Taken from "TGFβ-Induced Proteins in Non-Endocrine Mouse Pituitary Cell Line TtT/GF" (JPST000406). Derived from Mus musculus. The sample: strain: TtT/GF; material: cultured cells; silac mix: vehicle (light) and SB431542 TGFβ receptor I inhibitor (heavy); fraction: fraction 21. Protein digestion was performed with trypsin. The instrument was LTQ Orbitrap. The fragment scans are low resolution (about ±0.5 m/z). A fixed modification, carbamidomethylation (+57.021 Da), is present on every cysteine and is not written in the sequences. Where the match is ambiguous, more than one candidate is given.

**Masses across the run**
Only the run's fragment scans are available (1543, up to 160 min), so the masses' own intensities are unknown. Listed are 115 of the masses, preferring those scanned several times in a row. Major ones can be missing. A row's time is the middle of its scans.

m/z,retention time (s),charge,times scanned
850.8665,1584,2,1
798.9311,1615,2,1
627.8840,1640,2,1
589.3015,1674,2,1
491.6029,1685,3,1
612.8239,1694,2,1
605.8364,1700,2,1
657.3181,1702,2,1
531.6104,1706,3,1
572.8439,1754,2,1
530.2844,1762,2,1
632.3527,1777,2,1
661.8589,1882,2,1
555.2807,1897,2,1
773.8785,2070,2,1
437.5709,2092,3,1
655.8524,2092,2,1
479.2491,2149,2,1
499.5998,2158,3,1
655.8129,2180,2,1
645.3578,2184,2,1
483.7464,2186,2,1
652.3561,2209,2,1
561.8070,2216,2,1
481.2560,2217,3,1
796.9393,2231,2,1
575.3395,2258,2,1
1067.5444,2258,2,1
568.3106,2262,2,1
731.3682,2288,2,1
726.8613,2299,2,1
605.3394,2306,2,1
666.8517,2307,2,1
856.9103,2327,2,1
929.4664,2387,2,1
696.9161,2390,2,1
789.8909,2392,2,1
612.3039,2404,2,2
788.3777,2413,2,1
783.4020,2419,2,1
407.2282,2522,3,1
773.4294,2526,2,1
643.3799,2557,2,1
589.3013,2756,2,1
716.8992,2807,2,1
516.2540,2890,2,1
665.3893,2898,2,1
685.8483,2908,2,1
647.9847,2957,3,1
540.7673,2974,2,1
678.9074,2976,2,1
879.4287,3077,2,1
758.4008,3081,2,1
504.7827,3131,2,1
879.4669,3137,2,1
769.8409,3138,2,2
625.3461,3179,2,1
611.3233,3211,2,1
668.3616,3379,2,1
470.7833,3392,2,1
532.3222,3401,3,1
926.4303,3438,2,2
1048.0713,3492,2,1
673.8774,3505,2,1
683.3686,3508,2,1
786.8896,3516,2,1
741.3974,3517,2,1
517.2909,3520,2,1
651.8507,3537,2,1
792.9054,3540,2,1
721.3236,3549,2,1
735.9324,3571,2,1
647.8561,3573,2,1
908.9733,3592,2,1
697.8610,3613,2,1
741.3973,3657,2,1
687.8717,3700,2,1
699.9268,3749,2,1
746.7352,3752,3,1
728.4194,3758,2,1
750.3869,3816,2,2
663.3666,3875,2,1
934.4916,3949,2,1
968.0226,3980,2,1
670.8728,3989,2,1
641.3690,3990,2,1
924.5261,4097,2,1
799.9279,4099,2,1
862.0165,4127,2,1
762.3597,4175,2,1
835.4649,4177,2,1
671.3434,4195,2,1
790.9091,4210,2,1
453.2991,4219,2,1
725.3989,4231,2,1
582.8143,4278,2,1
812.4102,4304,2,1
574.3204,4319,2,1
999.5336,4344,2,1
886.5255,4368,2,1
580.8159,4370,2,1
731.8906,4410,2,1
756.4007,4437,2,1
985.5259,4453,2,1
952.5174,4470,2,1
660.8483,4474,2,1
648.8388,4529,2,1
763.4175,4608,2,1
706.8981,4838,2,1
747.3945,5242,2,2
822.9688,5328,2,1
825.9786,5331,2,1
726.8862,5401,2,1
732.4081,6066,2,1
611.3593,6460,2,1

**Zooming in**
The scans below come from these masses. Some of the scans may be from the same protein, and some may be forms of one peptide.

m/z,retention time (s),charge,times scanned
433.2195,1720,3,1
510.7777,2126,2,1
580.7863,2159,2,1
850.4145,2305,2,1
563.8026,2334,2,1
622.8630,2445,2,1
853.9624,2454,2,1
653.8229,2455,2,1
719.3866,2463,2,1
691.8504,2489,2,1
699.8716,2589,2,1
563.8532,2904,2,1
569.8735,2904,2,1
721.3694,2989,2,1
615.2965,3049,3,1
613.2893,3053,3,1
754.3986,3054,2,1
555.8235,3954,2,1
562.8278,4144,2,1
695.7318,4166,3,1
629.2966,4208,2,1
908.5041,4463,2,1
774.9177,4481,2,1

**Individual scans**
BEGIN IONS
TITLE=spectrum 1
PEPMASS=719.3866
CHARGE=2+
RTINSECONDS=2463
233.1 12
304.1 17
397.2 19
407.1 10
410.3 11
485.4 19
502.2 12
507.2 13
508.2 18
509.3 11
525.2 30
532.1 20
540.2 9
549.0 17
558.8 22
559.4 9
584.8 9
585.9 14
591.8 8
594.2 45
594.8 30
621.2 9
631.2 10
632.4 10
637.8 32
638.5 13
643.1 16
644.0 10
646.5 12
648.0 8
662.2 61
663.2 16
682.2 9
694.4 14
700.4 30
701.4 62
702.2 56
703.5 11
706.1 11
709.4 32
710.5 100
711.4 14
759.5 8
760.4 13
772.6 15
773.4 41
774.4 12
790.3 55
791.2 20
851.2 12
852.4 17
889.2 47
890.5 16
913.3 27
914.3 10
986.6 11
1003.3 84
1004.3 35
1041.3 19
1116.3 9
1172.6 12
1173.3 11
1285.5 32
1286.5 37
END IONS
Explained peaks:
- precursor-18(2+), 710.5
- y8, 1003.3
- y5, 662.2
- y6, 790.3
- y7, 889.2
- y10(2+), 594.2
- y8 isotope, 1004.3
- b11, 1285.5
- y11(2+), 637.8
- y4, 525.2
- b8, 913.3
- y9(2+), 558.8
- b5-17, 532.1
- y6 isotope, 791.2
- b9, 1041.3
- y3, 397.2
- y4-17, 508.2
- b5, 549.0
- b3-18, 304.1
- y5 isotope, 663.2
- y4-18, 507.2
- y8(2+), 502.2
- b6-17, 631.2
- b8 isotope, 914.3
- a4, 407.1
- y9, 1116.3
- b6, 648.0
Rank 1: YSALNVQHQMLK[Label:13C(6)]
Assignment confidence: 0.99
Protein: Golgi integral membrane protein 4 (Golim4, Q8BXA1)

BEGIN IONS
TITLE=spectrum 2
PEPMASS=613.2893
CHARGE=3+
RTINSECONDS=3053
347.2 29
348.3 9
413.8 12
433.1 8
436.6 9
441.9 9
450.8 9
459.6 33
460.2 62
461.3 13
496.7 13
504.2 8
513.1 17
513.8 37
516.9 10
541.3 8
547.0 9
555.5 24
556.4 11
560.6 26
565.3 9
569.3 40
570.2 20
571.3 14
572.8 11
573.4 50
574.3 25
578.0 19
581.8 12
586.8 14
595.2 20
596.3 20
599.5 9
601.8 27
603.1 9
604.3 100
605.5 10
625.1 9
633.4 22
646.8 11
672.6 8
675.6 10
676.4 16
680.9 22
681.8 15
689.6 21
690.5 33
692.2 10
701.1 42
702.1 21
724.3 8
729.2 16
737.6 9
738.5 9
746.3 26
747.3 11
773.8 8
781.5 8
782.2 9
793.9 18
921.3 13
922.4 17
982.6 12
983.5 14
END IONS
Explained peaks:
- y4, 460.2
- y5, 573.4
- y6, 701.1
- b9(2+), 569.3
- b7(2+), 459.6
- y3, 347.2
- b12(2+), 746.3
- y5 isotope, 574.3
- b10(2+), 633.4
- y6 isotope, 702.1
- b5, 692.2
- b13(2+), 782.2
- y7(2+), 433.1
Rank 1: FSCHCPQGYQLLATR
Assignment confidence: 0.99
Protein: EGF-containing fibulin-like extracellular matrix protein 2 (Efemp2, Q9WVJ9)

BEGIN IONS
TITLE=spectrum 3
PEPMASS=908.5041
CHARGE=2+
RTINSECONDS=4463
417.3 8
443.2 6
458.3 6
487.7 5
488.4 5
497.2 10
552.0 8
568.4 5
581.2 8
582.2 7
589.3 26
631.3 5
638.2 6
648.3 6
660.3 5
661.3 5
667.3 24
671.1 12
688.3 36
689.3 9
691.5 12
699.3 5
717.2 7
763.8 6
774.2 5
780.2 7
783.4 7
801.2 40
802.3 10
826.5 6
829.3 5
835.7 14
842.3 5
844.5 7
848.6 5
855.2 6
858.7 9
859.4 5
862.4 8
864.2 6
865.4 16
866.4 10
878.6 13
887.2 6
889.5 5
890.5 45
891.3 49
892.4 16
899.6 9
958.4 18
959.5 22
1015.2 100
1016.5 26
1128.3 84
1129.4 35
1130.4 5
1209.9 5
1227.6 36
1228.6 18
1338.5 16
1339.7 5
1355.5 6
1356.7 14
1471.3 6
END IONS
Explained peaks:
- y11, 1015.2
- y12, 1128.3
- b7, 801.2
- y7 or b6, 688.3
- y13, 1227.6
- y12 isotope, 1129.4
- y6 or b5, 589.3
- y10, 958.4
- y13 isotope, 1228.6
- b6-17, 671.1
- b7 isotope, 802.3
- precursor-18(2+), 899.6
- y4, 417.3
- b7-18, 783.4
- b4-18, 443.2
- y14, 1355.5
- y5, 488.4
- a6, 660.3
Rank 1: YPSLQVIGGNVVTAAQAK
Assignment confidence: 0.99
Protein: Inosine-5'-monophosphate dehydrogenase 2 (Impdh2, P24547)

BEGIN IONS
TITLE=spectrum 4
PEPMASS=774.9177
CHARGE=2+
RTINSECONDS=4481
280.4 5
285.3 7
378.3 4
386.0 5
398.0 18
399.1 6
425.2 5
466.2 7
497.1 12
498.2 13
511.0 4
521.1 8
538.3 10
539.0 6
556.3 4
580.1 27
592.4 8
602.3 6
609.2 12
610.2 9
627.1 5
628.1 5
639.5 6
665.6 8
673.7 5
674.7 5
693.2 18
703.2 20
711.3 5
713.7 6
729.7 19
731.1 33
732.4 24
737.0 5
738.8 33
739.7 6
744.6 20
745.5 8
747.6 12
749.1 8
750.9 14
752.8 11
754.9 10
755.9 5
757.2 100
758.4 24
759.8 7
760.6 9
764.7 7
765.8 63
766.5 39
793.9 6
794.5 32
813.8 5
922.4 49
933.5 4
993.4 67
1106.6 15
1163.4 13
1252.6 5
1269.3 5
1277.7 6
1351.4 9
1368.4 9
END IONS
Explained peaks:
- y8, 993.4
- precursor-18(2+), 765.8
- y7, 922.4
- y13(2+), 731.1
- y6, 794.5
- y4, 580.1
- y5, 693.2
- y9, 1106.6
- y10, 1163.4
- y8(2+), 497.1
- b7-18, 609.2
- b6-18, 538.3
- b13-17, 1351.4
- b13, 1368.4
- y3, 466.2
- y11, 1277.7
- b12, 1269.3
- b12-17, 1252.6
- b7, 627.1
- b4, 386.0
- b6, 556.3
Rank 1: SPSNGLAQTLNWVR[Label:13C(6)]
Assignment confidence: 0.99
Protein: Lipase maturation factor 2 (Lmf2, Q8C3X8)

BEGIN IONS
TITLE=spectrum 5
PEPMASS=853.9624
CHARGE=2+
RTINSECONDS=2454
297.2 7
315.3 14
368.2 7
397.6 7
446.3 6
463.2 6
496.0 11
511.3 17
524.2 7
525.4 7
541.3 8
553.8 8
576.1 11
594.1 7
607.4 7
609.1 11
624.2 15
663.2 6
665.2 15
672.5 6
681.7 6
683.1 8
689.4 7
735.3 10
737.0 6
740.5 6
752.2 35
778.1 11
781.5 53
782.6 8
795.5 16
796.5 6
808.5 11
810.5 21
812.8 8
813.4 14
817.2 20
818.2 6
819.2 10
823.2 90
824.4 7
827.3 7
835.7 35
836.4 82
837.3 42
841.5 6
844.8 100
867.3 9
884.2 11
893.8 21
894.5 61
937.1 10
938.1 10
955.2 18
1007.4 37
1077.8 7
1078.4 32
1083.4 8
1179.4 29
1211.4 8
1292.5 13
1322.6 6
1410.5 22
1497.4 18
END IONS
Explained peaks:
- precursor-18(2+), 844.8
- y8, 823.2
- y9, 894.5
- y10, 1007.4
- y7, 752.2
- y11, 1078.4
- y12, 1179.4
- b14, 1410.5
- b15, 1497.4
- b10, 955.2
- b5-17, 511.3
- y6, 624.2
- b8, 813.4
- y13, 1292.5
- y5, 496.0
- b9, 884.2
- y7-17, 735.3
- b9-17, 867.3
- b11, 1083.4
- b7-17, 683.1
- b12, 1211.4
- y4, 368.2
- y3, 297.2
- y8 isotope, 824.4
- b13-17, 1322.6
Rank 1: QSAQLTALAAQQQASGK[Label:13C(6)]
Assignment confidence: 0.99
Protein: Synapse-associated protein 1 (Syap1, Q9D5V6)

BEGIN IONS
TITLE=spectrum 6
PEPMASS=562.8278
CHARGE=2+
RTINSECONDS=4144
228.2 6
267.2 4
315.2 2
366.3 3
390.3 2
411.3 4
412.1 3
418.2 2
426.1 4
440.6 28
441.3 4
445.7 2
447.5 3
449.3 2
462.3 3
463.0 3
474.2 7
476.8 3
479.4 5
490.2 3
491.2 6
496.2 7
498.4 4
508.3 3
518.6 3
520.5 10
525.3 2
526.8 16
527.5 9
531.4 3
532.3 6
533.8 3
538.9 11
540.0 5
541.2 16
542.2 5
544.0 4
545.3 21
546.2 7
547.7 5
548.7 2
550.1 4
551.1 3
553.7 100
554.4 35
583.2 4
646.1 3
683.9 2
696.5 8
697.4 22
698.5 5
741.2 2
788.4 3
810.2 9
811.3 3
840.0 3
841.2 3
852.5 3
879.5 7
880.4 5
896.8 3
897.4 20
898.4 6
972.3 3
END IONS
Explained peaks:
- precursor-18(2+), 553.7
- y6, 697.4
- y8, 897.4
- b5-18, 541.2
- y7, 810.2
- y8-18, 879.5
- b2, 228.2
- y8 isotope, 898.4
- y4, 479.4
- y6 isotope, 698.5
- b4-17, 411.3
- y2, 267.2
- y4-17, 462.3
- y7 isotope, 811.3
- y3, 366.3
- b6, 646.1
- b3, 315.2
Rank 1: LNSLMSLVNK[Label:13C(6)]
Assignment confidence: 0.99
Protein: 26S proteasome non-ATPase regulatory subunit 12 (Psmd12, Q9D8W5)

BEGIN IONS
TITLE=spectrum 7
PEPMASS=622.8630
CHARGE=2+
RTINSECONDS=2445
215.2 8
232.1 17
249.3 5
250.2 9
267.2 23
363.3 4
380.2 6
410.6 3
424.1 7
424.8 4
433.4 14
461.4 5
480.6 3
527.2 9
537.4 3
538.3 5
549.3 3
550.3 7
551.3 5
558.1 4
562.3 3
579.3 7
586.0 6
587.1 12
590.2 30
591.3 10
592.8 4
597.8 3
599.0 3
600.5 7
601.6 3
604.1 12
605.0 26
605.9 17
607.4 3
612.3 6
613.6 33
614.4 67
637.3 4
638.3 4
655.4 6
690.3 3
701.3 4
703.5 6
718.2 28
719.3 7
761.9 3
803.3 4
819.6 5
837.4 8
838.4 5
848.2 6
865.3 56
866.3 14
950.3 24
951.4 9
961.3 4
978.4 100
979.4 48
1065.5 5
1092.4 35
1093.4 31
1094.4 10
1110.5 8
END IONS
Explained peaks:
- b8, 978.4
- b7, 865.3
- b8 isotope, 979.4
- b9, 1092.4
- precursor-18(2+), 613.6
- b5, 590.2
- b6, 718.2
- y2, 267.2
- b7 isotope, 866.3
- b7(2+), 433.4
- b5 isotope, 591.3
- y4, 527.2
- b6 isotope, 719.3
- y3, 380.2
- y5, 655.4
- y9-17, 1065.5
- b6-17, 701.3
- y5-18, 637.3
- a6, 690.3
Rank 1: R[Label:13C(6)]QGLEQFINK[Label:13C(6)]
Assignment confidence: 0.99
Protein: Sorting nexin-12 (Snx12, O70493)

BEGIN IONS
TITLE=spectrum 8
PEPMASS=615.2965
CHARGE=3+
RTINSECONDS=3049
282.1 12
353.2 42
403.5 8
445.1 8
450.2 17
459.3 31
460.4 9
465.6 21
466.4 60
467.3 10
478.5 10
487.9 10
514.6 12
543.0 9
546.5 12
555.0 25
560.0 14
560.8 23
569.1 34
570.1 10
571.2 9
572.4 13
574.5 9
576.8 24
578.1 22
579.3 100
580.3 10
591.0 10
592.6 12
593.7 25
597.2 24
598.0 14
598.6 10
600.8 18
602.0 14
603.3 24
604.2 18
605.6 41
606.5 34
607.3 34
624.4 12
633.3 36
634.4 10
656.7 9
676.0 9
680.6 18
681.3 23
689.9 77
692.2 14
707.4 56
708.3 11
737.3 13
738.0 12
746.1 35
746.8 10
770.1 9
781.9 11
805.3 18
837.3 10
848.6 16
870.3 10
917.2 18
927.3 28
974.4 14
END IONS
Compared with scan 2, this peptide measures about 6.02 Da heavier. The peaks in common include scan 2's b5, b7(2+), b9(2+), b10(2+), b12(2+) and b13(2+). Moved by the same mass: scan 2's y3 to 353.2, y4 to 466.4, y5 to 579.3, y6 to 707.4.
Explained peaks:
- y5, 579.3
- b11(2+), 689.9
- y4, 466.4
- y6, 707.4
- y3, 353.2
- b10(2+), 633.3
- b12(2+), 746.1
- b9(2+), 569.1
- b7(2+), 459.3
- y10(2+), 576.8
- b7, 917.2
- y13(2+), 805.3
- b8, 974.4
- b5, 692.2
- y2, 282.1
- b13(2+), 781.9
- y6 isotope, 708.3
- y5 isotope, 580.3
- b8(2+), 487.9
- y4 isotope, 467.3
- y11(2+), 656.7
Rank 1: FSCHCPQGYQLLATR[Label:13C(6)]
Assignment confidence: 0.99
Protein: EGF-containing fibulin-like extracellular matrix protein 2 (Efemp2, Q9WVJ9)

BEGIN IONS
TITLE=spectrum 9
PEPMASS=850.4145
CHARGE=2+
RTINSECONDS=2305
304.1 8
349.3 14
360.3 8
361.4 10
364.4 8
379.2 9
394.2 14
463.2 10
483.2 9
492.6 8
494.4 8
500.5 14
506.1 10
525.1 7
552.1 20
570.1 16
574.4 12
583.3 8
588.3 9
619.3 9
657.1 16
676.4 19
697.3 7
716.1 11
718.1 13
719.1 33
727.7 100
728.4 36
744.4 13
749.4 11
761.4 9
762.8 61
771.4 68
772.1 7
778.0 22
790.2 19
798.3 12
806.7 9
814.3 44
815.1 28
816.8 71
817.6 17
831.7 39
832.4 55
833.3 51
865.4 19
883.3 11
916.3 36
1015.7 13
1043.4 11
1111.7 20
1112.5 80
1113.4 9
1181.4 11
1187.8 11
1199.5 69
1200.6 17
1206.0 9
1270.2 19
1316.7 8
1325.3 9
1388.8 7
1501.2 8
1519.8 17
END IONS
Explained peaks:
- y13(2+), 727.7
- y9, 1112.5
- y10, 1199.5
- y14(2+), 771.4
- y7, 916.3
- b10-18, 865.4
- y10 isotope, 1200.6
- b15, 1519.8
- b7-18, 570.1
- y5, 657.1
- y8, 1015.7
- b11, 1043.4
- b10, 883.3
- y9 isotope, 1113.4
- b7, 588.3
- b6-18, 483.2
- y4, 494.4
- b13-18, 1316.7
Rank 1: SASPSASPVVCYQANR[Label:13C(6)]
Assignment confidence: 0.99
Protein: Follistatin-related protein 1 (Fstl1, Q62356)

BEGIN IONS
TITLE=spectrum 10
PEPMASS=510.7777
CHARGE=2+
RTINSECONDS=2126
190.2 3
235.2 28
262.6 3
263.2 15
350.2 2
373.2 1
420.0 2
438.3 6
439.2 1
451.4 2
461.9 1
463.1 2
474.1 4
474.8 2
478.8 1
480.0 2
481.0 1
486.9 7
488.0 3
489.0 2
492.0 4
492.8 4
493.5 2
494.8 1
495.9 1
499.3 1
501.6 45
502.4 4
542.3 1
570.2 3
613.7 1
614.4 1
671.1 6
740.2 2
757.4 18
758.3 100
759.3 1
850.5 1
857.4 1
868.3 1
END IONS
Explained peaks:
- y7, 758.3
- precursor-18(2+), 501.6
- a2, 235.2
- b2 or y2-18, 263.2
- b5, 570.2
- y4, 451.4
- b3, 350.2
- y7 isotope, 759.3
Rank 1: YVSGYGLQK[Label:13C(6)]
Assignment confidence: 0.99
Protein: GPI-anchor transamidase component PIGT (Pigt, Q8BXQ2)

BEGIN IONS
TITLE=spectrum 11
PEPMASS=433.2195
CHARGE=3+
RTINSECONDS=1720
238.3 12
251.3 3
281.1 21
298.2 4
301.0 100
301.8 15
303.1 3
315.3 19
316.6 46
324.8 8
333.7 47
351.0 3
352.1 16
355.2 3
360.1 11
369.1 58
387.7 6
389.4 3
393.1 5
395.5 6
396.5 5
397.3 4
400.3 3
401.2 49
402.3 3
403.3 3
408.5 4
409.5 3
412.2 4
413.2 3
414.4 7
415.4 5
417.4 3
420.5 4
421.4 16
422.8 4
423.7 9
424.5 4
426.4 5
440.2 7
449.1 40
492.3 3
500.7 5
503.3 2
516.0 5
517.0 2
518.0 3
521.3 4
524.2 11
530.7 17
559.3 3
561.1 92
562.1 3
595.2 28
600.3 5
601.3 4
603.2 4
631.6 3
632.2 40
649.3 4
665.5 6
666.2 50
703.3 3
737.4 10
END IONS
Explained peaks:
- y4, 561.1
- b7(2+), 369.1
- b6, 666.2
- y3, 401.2
- b6(2+), 333.7
- y5(2+), 316.6
- y5, 632.2
- b8(2+), 449.1
- b5, 595.2
- b2-17 or y4(2+), 281.1
- b9(2+), 530.7
- y6(2+), 352.1
- y2, 238.3
- b4, 524.2
- b7-18(2+), 360.1
- b7, 737.4
- y3 isotope, 402.3
- y6, 703.3
- y4 isotope, 562.1
Rank 1: K[Label:13C(6)]YPEAAACYGR[Label:13C(6)]
Assignment confidence: 0.99
Protein: E3 ubiquitin-protein ligase CHIP (Stub1, Q9WUD1)

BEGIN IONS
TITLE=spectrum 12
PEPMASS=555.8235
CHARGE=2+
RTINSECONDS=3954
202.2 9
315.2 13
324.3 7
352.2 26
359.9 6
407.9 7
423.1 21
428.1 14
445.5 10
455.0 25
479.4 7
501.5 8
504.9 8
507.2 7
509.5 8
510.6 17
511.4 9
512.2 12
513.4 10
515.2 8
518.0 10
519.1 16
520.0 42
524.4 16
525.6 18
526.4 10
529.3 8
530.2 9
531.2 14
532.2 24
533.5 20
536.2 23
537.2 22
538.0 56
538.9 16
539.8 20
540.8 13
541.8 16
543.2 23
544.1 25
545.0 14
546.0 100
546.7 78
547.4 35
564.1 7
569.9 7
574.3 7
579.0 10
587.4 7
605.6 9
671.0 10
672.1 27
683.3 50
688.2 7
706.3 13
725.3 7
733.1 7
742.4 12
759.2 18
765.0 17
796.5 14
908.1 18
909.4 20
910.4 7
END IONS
Explained peaks:
- precursor-18(2+), 546.7
- y6, 683.3
- y3, 352.2
- y5, 536.2
- y4, 423.1
- y8, 909.4
- b7, 759.2
- y7, 796.5
- b4, 428.1
- b3, 315.2
- b7-17, 742.4
- y9(2+), 512.2
- b6, 688.2
- y8 isotope, 910.4
Rank 1: SNLIFLAGNR[Label:13C(6)]
Assignment confidence: 0.99
Protein: Alanyl-tRNA editing protein Aarsd1 (Aarsd1, Q3THG9)

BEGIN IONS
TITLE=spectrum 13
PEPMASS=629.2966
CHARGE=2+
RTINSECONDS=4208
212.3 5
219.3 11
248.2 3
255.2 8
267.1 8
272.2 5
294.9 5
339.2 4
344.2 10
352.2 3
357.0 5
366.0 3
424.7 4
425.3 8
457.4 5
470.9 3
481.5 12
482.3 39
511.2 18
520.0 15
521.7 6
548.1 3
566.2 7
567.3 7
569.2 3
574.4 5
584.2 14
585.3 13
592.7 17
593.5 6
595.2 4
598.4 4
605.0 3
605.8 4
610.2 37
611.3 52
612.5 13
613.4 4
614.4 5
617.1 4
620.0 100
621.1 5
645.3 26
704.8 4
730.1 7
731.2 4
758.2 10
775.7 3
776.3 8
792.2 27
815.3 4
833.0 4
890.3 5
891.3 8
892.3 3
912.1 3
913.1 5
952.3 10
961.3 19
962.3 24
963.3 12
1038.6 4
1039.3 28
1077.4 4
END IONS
Explained peaks:
- precursor-18(2+), 620.0
- y4, 482.3
- y8, 1039.3
- y6, 792.2
- y5, 645.3
- y8-18(2+), 511.2
- b2, 219.3
- y7, 952.3
- b6-18, 758.2
- y3, 425.3
- b6, 776.3
- b7-18, 815.3
- b9, 1077.4
- b5-18, 595.2
Rank 1: FASCFYGPFR[Label:13C(6)]
Assignment confidence: 0.99
Protein: Delta-aminolevulinic acid dehydratase (Alad, P10518)

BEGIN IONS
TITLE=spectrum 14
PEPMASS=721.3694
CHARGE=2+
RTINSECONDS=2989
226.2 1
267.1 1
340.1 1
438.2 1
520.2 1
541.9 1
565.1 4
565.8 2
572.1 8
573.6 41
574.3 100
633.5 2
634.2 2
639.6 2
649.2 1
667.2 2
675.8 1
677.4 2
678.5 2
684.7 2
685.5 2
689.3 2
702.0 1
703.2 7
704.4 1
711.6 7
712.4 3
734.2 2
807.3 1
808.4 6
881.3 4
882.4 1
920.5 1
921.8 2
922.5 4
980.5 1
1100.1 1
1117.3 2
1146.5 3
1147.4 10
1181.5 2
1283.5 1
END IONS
Explained peaks:
- y10(2+), 574.3
- y10, 1147.4
- y6, 711.6
- a6, 703.2
- y7, 808.4
- y8, 922.5
- y11(2+), 639.6
Rank 1: YMPQNPCIIATK[Label:13C(6)]
Assignment confidence: 0.99
Protein: Histone-binding protein RBBP4 (Rbbp4, Q60972)

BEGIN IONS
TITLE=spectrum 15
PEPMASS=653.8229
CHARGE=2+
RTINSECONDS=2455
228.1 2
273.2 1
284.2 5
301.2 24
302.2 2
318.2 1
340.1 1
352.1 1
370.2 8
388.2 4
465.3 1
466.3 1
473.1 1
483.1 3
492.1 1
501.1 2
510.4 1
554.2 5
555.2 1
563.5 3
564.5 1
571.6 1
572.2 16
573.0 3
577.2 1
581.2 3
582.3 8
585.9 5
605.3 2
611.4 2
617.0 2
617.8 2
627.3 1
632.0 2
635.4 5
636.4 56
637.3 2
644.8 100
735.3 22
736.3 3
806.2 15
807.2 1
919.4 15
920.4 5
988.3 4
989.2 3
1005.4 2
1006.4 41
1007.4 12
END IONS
Explained peaks:
- precursor-18(2+), 644.8
- y8, 1006.4
- b2, 301.2
- y5, 735.3
- b5, 572.2
- y7, 919.4
- y6, 806.2
- y8 isotope, 1007.4
- b3-18, 370.2
- y7 isotope, 920.4
- b5-18, 554.2
- b3, 388.2
- y8-18, 988.3
- b4-18, 483.1
- b5 isotope, 573.0
- y8-18 isotope, 989.2
- y5 isotope, 736.3
- y6 isotope, 807.2
- b5-18 isotope, 555.2
Rank 1: YHSLAPMYYR[Label:13C(6)]
Assignment confidence: 0.99
Protein: Ras-related protein Rab-5B (Rab5b, P61021) (or a close relative)

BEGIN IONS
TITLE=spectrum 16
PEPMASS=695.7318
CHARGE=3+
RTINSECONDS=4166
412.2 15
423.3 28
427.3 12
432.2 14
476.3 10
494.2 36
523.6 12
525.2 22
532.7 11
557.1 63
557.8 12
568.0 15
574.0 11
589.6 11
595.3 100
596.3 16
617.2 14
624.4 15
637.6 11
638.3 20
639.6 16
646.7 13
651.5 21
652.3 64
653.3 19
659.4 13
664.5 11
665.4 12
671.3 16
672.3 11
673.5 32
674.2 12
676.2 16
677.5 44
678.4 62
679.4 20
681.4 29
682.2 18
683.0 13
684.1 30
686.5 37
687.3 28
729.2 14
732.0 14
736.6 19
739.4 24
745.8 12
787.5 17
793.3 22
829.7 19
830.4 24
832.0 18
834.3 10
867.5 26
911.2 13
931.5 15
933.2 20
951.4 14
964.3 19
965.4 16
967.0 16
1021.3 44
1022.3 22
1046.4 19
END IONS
Explained peaks:
- y6, 595.3
- y11, 1021.3
- y5, 494.2
- y14(2+), 681.4
- y4, 423.3
- b17(2+), 867.5
- y11 isotope, 1022.3
- y8, 793.3
- y10, 964.3
- b16(2+), 832.0
- y6 isotope, 596.3
- b19(2+), 967.0
- b18(2+), 931.5
- y12(2+), 568.0
- b8, 951.4
- y13(2+), 617.2
- b14(2+), 745.8
- b9(2+), 532.7
- b8(2+) or y5-18, 476.3
- b7-18, 834.3
Rank 1: EK[Label:13C(6)]YPSLQVIGGNVVTAAQAK[Label:13C(6)]
Assignment confidence: 0.99
Protein: Inosine-5'-monophosphate dehydrogenase 2 (Impdh2, P24547)

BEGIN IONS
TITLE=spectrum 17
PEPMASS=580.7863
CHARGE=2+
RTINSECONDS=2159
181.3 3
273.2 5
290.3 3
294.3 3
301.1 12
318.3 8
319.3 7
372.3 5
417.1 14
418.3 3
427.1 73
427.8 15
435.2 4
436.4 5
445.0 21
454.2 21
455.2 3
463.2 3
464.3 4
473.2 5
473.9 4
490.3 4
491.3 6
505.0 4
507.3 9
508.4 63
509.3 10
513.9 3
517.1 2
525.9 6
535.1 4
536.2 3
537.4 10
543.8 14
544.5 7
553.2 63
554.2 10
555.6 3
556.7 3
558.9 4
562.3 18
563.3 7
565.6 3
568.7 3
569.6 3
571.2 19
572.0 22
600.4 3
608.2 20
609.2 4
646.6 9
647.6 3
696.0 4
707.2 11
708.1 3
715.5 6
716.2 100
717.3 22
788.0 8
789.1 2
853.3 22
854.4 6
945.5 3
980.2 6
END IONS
Explained peaks:
- y5, 716.2
- y6(2+), 427.1
- y4, 553.2
- y7(2+), 508.4
- y6, 853.3
- precursor-18(2+), 572.0
- y5 isotope, 717.3
- b4, 445.0
- y3, 454.2
- b5, 608.2
- a4, 417.1
- b6, 707.2
- y4 isotope, 554.2
- y8(2+), 537.4
- y6 isotope, 854.4
- b5 isotope, 609.2
- b6 isotope, 708.1
- y3 isotope, 455.2
Rank 1: SGYHYVCLR[Label:13C(6)]
Assignment confidence: 0.99
Protein: 1-phosphatidylinositol 4,5-bisphosphate phosphodiesterase beta-3 (Plcb3, P51432)

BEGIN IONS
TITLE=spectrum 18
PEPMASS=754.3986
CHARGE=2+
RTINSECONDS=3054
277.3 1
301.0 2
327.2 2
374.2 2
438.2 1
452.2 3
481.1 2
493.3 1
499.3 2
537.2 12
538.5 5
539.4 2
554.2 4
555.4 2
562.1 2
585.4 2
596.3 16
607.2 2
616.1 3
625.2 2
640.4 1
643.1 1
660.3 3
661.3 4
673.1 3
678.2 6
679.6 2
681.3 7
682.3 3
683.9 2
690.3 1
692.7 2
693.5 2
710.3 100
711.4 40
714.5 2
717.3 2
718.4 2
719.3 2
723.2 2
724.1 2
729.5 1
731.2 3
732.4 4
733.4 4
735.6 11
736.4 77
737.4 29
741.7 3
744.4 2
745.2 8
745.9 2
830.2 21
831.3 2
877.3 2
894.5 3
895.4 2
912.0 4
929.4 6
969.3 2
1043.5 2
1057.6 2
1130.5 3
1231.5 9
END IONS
Explained peaks:
- y8, 830.2
- y6, 596.3
- y12, 1231.5
- y9, 929.4
- b6, 678.2
- b6-17, 661.3
- b7-17, 732.4
- b8-18, 894.5
- b6-18, 660.3
- y11, 1130.5
- y4, 452.2
- b7-18, 731.2
- y12-18(2+), 607.2
- y8 isotope, 831.3
Rank 1: YLTSNVAYGSTGIR[Label:13C(6)]
Assignment confidence: 0.99
Protein: Pantothenate kinase 2, mitochondrial (Pank2, Q7M753) (or a close relative)

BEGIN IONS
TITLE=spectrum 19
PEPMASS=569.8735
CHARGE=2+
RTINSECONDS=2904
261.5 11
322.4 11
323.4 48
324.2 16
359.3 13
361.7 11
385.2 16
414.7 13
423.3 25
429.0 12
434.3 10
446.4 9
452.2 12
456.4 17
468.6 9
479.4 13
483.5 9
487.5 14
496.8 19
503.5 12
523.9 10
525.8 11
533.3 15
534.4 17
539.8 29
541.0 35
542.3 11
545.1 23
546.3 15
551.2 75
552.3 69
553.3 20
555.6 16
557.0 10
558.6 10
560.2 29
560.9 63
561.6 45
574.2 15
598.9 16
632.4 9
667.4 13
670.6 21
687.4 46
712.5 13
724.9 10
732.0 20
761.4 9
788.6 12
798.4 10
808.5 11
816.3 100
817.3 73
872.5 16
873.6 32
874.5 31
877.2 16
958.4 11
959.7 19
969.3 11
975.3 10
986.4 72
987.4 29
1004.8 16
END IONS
Explained peaks:
- b7, 816.3
- b9, 986.4
- precursor-18(2+), 560.9
- y3, 323.4
- b6, 687.4
- b8, 873.6
- b9 isotope, 987.4
- b5, 574.2
- y4, 452.2
- b7-18, 798.4
Rank 1: R[Label:13C(6)]VLQALEGLK[Label:13C(6)]
Assignment confidence: 0.99
Protein: Small ribosomal subunit protein eS19 (Rps19, Q9CZX8)

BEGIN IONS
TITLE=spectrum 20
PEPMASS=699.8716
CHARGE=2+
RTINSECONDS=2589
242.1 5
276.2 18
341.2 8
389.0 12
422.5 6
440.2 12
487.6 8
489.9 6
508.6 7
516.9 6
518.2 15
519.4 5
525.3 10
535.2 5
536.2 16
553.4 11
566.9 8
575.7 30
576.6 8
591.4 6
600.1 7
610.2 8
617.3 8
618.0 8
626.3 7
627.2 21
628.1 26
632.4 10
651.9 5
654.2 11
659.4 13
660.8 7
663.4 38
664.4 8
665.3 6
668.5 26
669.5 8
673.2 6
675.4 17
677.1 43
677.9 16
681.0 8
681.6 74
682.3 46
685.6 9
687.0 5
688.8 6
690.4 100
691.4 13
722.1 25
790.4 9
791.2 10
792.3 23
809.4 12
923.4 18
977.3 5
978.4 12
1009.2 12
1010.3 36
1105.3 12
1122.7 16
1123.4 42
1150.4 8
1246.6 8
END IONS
Explained peaks:
- precursor-18(2+), 690.4
- b6, 677.1
- y11, 1123.4
- y10, 1010.3
- y7, 722.1
- y8-17, 792.3
- y9, 923.4
- b2, 276.2
- b6 isotope, 677.9
- y8, 809.4
- b3, 389.0
- a11 or y11-18, 1105.3
- y8-18, 791.2
- y12-18(2+), 617.3
- b12, 1246.6
- y12(2+), 626.3
Rank 1: FQLSNSGPNSTLK[Label:13C(6)]
Assignment confidence: 0.99
Protein: Extended synaptotagmin-2 (Esyt2, Q3TZZ7)

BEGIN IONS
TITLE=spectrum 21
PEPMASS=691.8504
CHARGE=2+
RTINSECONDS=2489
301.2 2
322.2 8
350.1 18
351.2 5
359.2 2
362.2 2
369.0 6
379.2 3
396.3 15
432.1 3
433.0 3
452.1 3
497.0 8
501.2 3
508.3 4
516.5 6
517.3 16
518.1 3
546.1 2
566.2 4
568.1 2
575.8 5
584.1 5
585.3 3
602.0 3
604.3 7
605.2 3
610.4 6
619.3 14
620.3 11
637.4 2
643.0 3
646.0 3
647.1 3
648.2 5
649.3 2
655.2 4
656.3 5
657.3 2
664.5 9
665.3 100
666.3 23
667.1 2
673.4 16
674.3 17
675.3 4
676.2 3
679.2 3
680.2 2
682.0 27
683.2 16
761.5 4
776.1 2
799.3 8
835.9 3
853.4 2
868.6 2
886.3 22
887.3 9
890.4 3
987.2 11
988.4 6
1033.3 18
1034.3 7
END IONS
Explained peaks:
- y6, 665.3
- y6 isotope, 666.3
- y8, 886.3
- b2, 350.1
- y9, 1033.3
- y9(2+), 517.3
- y3, 396.3
- b8, 987.2
- y8 isotope, 887.3
- y7, 799.3
- b3, 497.0
- y9 isotope, 1034.3
- b4, 584.1
- b2 isotope, 351.2
- y6-17, 648.2
- b4-18, 566.2
- y6-18, 647.1
- y6-17 isotope, 649.3
- y5, 568.1
Rank 1: YWFSK[Label:13C(6)]PGDQSR[Label:13C(6)]
Assignment confidence: 0.99
Protein: Lipase maturation factor 2 (Lmf2, Q8C3X8)

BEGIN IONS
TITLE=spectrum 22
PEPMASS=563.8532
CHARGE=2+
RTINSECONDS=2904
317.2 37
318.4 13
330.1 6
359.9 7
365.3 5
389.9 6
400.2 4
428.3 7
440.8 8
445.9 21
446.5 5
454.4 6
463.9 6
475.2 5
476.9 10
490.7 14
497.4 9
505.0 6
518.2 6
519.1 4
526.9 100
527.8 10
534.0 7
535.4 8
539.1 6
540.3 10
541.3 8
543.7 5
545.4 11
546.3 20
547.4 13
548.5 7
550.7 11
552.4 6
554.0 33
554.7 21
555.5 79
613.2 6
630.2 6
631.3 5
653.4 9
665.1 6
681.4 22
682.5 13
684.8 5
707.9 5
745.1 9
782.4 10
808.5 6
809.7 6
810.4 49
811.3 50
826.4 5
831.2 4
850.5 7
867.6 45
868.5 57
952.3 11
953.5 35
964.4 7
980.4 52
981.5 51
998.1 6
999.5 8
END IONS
Explained peaks:
- b9, 980.4
- b7, 810.4
- b8, 867.6
- y3, 317.2
- b6, 681.4
- precursor-18(2+), 554.7
- b9(2+), 490.7
- a5, 540.3
- a7, 782.4
- y9-18(2+), 476.9
- a6, 653.4
- b4, 497.4
- b8-17, 850.5
- y6, 630.2
- y6-17, 613.2
Rank 1: RVLQALEGLK
Assignment confidence: 0.95
Protein: Small ribosomal subunit protein eS19 (Rps19, Q9CZX8)

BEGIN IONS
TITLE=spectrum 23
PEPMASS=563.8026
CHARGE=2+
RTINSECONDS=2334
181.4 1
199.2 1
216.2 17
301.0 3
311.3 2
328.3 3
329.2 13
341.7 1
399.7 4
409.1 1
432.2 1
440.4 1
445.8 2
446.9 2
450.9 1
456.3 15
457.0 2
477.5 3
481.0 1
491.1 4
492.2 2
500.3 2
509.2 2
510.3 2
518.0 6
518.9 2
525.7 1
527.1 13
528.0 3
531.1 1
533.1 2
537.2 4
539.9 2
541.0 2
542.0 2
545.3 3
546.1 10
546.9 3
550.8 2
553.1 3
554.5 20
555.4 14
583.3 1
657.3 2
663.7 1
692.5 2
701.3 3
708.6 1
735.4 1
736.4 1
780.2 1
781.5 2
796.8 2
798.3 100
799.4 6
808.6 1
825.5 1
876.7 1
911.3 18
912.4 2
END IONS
Explained peaks:
- y7, 798.3
- y8, 911.3
- b2, 216.2
- y8(2+), 456.3
- b3, 329.2
- y7(2+), 399.7
- a3, 301.0
- y2, 328.3
- y6, 701.3
- y8 isotope, 912.4
Rank 1: TNLPSNTAFR[Label:13C(6)]
Assignment confidence: 0.99
Protein: Xanthine dehydrogenase/oxidase (Xdh, Q00519) (or a close relative)

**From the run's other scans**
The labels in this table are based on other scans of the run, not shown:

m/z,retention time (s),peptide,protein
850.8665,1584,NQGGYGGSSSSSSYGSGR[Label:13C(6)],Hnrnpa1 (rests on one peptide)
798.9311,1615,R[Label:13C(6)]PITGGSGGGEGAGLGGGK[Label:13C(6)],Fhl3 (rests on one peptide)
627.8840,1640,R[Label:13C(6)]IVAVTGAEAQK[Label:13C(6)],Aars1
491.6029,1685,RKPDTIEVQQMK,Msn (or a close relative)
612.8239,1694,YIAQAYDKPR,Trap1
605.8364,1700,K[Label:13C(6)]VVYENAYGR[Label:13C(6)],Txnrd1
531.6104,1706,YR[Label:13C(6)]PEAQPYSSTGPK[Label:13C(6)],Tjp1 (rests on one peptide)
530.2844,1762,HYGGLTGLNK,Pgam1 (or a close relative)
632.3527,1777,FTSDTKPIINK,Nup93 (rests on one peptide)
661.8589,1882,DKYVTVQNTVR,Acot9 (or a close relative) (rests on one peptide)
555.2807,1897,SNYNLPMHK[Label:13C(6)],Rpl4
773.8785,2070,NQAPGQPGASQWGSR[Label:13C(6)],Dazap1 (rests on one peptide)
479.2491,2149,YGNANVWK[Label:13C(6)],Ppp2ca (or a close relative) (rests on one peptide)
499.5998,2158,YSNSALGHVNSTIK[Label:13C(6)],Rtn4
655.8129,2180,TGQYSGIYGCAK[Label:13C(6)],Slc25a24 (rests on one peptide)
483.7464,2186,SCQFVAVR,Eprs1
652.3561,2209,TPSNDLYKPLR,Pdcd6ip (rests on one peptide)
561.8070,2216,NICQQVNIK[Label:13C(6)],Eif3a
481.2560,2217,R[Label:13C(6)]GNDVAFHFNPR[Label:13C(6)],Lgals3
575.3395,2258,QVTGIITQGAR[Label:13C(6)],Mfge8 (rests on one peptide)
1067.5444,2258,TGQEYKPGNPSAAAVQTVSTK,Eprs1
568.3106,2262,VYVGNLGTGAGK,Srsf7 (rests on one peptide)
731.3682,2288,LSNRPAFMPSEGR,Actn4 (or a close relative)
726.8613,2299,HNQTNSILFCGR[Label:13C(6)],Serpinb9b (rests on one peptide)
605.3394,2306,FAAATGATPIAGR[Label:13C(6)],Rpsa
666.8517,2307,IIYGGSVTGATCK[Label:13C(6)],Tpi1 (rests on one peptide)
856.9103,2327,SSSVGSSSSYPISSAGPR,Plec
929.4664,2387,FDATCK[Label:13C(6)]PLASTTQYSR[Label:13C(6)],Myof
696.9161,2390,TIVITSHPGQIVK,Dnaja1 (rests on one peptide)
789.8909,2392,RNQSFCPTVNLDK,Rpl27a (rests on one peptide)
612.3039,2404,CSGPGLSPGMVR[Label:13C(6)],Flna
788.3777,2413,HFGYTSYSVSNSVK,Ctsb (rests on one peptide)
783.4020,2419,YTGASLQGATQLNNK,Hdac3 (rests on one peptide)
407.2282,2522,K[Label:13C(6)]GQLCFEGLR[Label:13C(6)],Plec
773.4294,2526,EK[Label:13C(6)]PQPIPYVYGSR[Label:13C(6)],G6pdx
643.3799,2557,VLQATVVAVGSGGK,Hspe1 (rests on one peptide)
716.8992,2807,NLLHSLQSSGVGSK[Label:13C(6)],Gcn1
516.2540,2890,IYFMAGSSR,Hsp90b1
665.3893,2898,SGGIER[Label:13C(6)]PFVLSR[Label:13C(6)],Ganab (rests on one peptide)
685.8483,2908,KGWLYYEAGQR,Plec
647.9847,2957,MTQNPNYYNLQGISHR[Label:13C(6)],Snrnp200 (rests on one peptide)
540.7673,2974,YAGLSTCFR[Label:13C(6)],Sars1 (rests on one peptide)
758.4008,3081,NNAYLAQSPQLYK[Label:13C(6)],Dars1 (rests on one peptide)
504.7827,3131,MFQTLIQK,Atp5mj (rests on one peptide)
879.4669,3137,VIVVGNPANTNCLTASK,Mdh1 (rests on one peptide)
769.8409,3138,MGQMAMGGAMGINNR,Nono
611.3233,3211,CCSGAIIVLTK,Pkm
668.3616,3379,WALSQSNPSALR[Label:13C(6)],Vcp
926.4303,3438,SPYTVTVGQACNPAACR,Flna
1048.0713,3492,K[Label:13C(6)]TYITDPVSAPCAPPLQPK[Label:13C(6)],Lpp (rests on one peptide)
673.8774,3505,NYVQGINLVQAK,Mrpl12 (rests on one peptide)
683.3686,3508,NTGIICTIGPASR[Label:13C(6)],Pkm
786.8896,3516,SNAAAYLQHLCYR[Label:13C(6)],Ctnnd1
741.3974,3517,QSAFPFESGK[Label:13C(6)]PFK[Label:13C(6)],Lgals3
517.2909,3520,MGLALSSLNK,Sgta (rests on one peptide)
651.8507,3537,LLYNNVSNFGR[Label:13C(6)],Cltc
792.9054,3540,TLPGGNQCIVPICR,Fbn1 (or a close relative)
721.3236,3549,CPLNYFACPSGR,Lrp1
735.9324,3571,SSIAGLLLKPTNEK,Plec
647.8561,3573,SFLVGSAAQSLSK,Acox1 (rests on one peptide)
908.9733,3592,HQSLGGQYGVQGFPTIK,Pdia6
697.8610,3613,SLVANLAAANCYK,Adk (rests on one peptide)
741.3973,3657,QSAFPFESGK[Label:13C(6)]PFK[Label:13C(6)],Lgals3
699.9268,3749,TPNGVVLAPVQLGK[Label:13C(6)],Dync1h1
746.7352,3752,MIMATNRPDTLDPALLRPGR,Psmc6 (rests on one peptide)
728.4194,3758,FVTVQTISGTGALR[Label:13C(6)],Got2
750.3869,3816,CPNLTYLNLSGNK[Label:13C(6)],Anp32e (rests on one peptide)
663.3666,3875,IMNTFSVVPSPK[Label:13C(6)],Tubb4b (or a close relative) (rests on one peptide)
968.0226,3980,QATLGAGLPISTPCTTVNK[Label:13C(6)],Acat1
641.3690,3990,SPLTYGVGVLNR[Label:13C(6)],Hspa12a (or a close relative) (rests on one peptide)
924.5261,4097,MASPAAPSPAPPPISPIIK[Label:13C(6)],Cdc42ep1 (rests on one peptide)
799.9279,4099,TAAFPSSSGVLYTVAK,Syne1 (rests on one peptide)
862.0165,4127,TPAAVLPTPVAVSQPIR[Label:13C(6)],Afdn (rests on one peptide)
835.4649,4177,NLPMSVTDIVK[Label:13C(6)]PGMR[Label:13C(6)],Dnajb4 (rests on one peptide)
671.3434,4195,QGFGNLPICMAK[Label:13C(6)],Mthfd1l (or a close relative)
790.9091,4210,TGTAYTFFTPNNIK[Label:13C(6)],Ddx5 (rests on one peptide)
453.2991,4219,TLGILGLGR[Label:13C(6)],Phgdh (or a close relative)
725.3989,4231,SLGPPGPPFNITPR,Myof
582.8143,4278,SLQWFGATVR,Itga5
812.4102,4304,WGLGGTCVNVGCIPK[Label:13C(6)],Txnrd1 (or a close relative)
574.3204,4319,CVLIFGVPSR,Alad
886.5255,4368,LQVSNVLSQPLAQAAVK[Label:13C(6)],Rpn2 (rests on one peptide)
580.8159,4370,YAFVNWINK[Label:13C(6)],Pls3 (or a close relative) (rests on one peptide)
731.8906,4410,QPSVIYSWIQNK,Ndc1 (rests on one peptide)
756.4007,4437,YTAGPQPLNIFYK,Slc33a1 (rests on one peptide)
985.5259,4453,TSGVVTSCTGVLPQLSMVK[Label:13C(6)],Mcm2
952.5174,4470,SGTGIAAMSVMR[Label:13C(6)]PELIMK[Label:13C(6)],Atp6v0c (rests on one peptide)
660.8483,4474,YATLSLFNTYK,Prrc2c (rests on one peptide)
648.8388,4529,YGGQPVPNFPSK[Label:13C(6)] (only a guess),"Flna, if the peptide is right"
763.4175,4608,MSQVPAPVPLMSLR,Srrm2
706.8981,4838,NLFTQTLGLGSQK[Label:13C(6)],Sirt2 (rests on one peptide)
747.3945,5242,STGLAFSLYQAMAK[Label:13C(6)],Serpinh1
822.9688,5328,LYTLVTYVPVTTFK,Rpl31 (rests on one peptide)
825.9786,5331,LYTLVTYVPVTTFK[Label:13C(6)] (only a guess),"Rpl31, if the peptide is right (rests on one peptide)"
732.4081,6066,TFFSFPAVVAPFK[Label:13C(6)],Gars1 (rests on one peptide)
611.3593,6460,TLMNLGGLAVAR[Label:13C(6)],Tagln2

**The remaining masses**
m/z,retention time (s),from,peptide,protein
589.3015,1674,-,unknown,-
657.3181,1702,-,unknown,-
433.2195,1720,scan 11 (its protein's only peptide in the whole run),K[Label:13C(6)]YPEAAACYGR[Label:13C(6)],Stub1 (rests on one peptide)
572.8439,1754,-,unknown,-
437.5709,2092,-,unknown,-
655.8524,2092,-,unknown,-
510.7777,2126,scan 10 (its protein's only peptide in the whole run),YVSGYGLQK[Label:13C(6)],Pigt (rests on one peptide)
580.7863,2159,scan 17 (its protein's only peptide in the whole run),SGYHYVCLR[Label:13C(6)],Plcb3 (rests on one peptide)
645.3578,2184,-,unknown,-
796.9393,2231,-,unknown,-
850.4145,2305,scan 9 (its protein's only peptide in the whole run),SASPSASPVVCYQANR[Label:13C(6)],Fstl1 (rests on one peptide)
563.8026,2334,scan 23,TNLPSNTAFR[Label:13C(6)],Xdh (or a close relative)
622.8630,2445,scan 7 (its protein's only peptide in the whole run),R[Label:13C(6)]QGLEQFINK[Label:13C(6)],Snx12 (rests on one peptide)
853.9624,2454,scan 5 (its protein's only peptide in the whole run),QSAQLTALAAQQQASGK[Label:13C(6)],Syap1 (rests on one peptide)
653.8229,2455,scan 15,YHSLAPMYYR[Label:13C(6)],Rab5b (or a close relative)
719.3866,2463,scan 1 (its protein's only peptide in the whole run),YSALNVQHQMLK[Label:13C(6)],Golim4 (rests on one peptide)
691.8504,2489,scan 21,YWFSK[Label:13C(6)]PGDQSR[Label:13C(6)],Lmf2
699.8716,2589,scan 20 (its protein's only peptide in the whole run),FQLSNSGPNSTLK[Label:13C(6)],Esyt2 (rests on one peptide)
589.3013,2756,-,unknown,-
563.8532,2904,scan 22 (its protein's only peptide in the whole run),RVLQALEGLK,Rps19 (rests on one peptide)
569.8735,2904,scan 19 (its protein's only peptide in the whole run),R[Label:13C(6)]VLQALEGLK[Label:13C(6)],Rps19 (rests on one peptide)
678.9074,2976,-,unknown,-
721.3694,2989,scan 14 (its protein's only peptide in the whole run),YMPQNPCIIATK[Label:13C(6)],Rbbp4 (rests on one peptide)
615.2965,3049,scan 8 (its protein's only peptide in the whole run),FSCHCPQGYQLLATR[Label:13C(6)],Efemp2 (rests on one peptide)
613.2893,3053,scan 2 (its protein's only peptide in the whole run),FSCHCPQGYQLLATR,Efemp2 (rests on one peptide)
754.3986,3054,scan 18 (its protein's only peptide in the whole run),YLTSNVAYGSTGIR[Label:13C(6)],Pank2 (or a close relative) (rests on one peptide)
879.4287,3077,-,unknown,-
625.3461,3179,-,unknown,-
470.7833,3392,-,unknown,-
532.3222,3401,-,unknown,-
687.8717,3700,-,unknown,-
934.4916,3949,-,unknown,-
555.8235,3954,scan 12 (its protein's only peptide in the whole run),SNLIFLAGNR[Label:13C(6)],Aarsd1 (rests on one peptide)
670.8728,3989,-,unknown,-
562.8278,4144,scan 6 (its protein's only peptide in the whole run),LNSLMSLVNK[Label:13C(6)],Psmd12 (rests on one peptide)
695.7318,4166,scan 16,EK[Label:13C(6)]YPSLQVIGGNVVTAAQAK[Label:13C(6)],Impdh2
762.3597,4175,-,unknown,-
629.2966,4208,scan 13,FASCFYGPFR[Label:13C(6)],Alad
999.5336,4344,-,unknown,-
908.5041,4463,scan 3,YPSLQVIGGNVVTAAQAK,Impdh2
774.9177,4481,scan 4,SPSNGLAQTLNWVR[Label:13C(6)],Lmf2
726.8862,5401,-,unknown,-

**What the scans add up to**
- Scans 3 and 16: 2 peptides of Inosine-5'-monophosphate dehydrogenase 2 (Impdh2, P24547). These scans cover residues 292-311 of its 514 residues.
- Scans 4 and 21: 2 peptides of Lipase maturation factor 2 (Lmf2, Q8C3X8). These scans cover residues 563-573 and 613-626 of its 702 residues.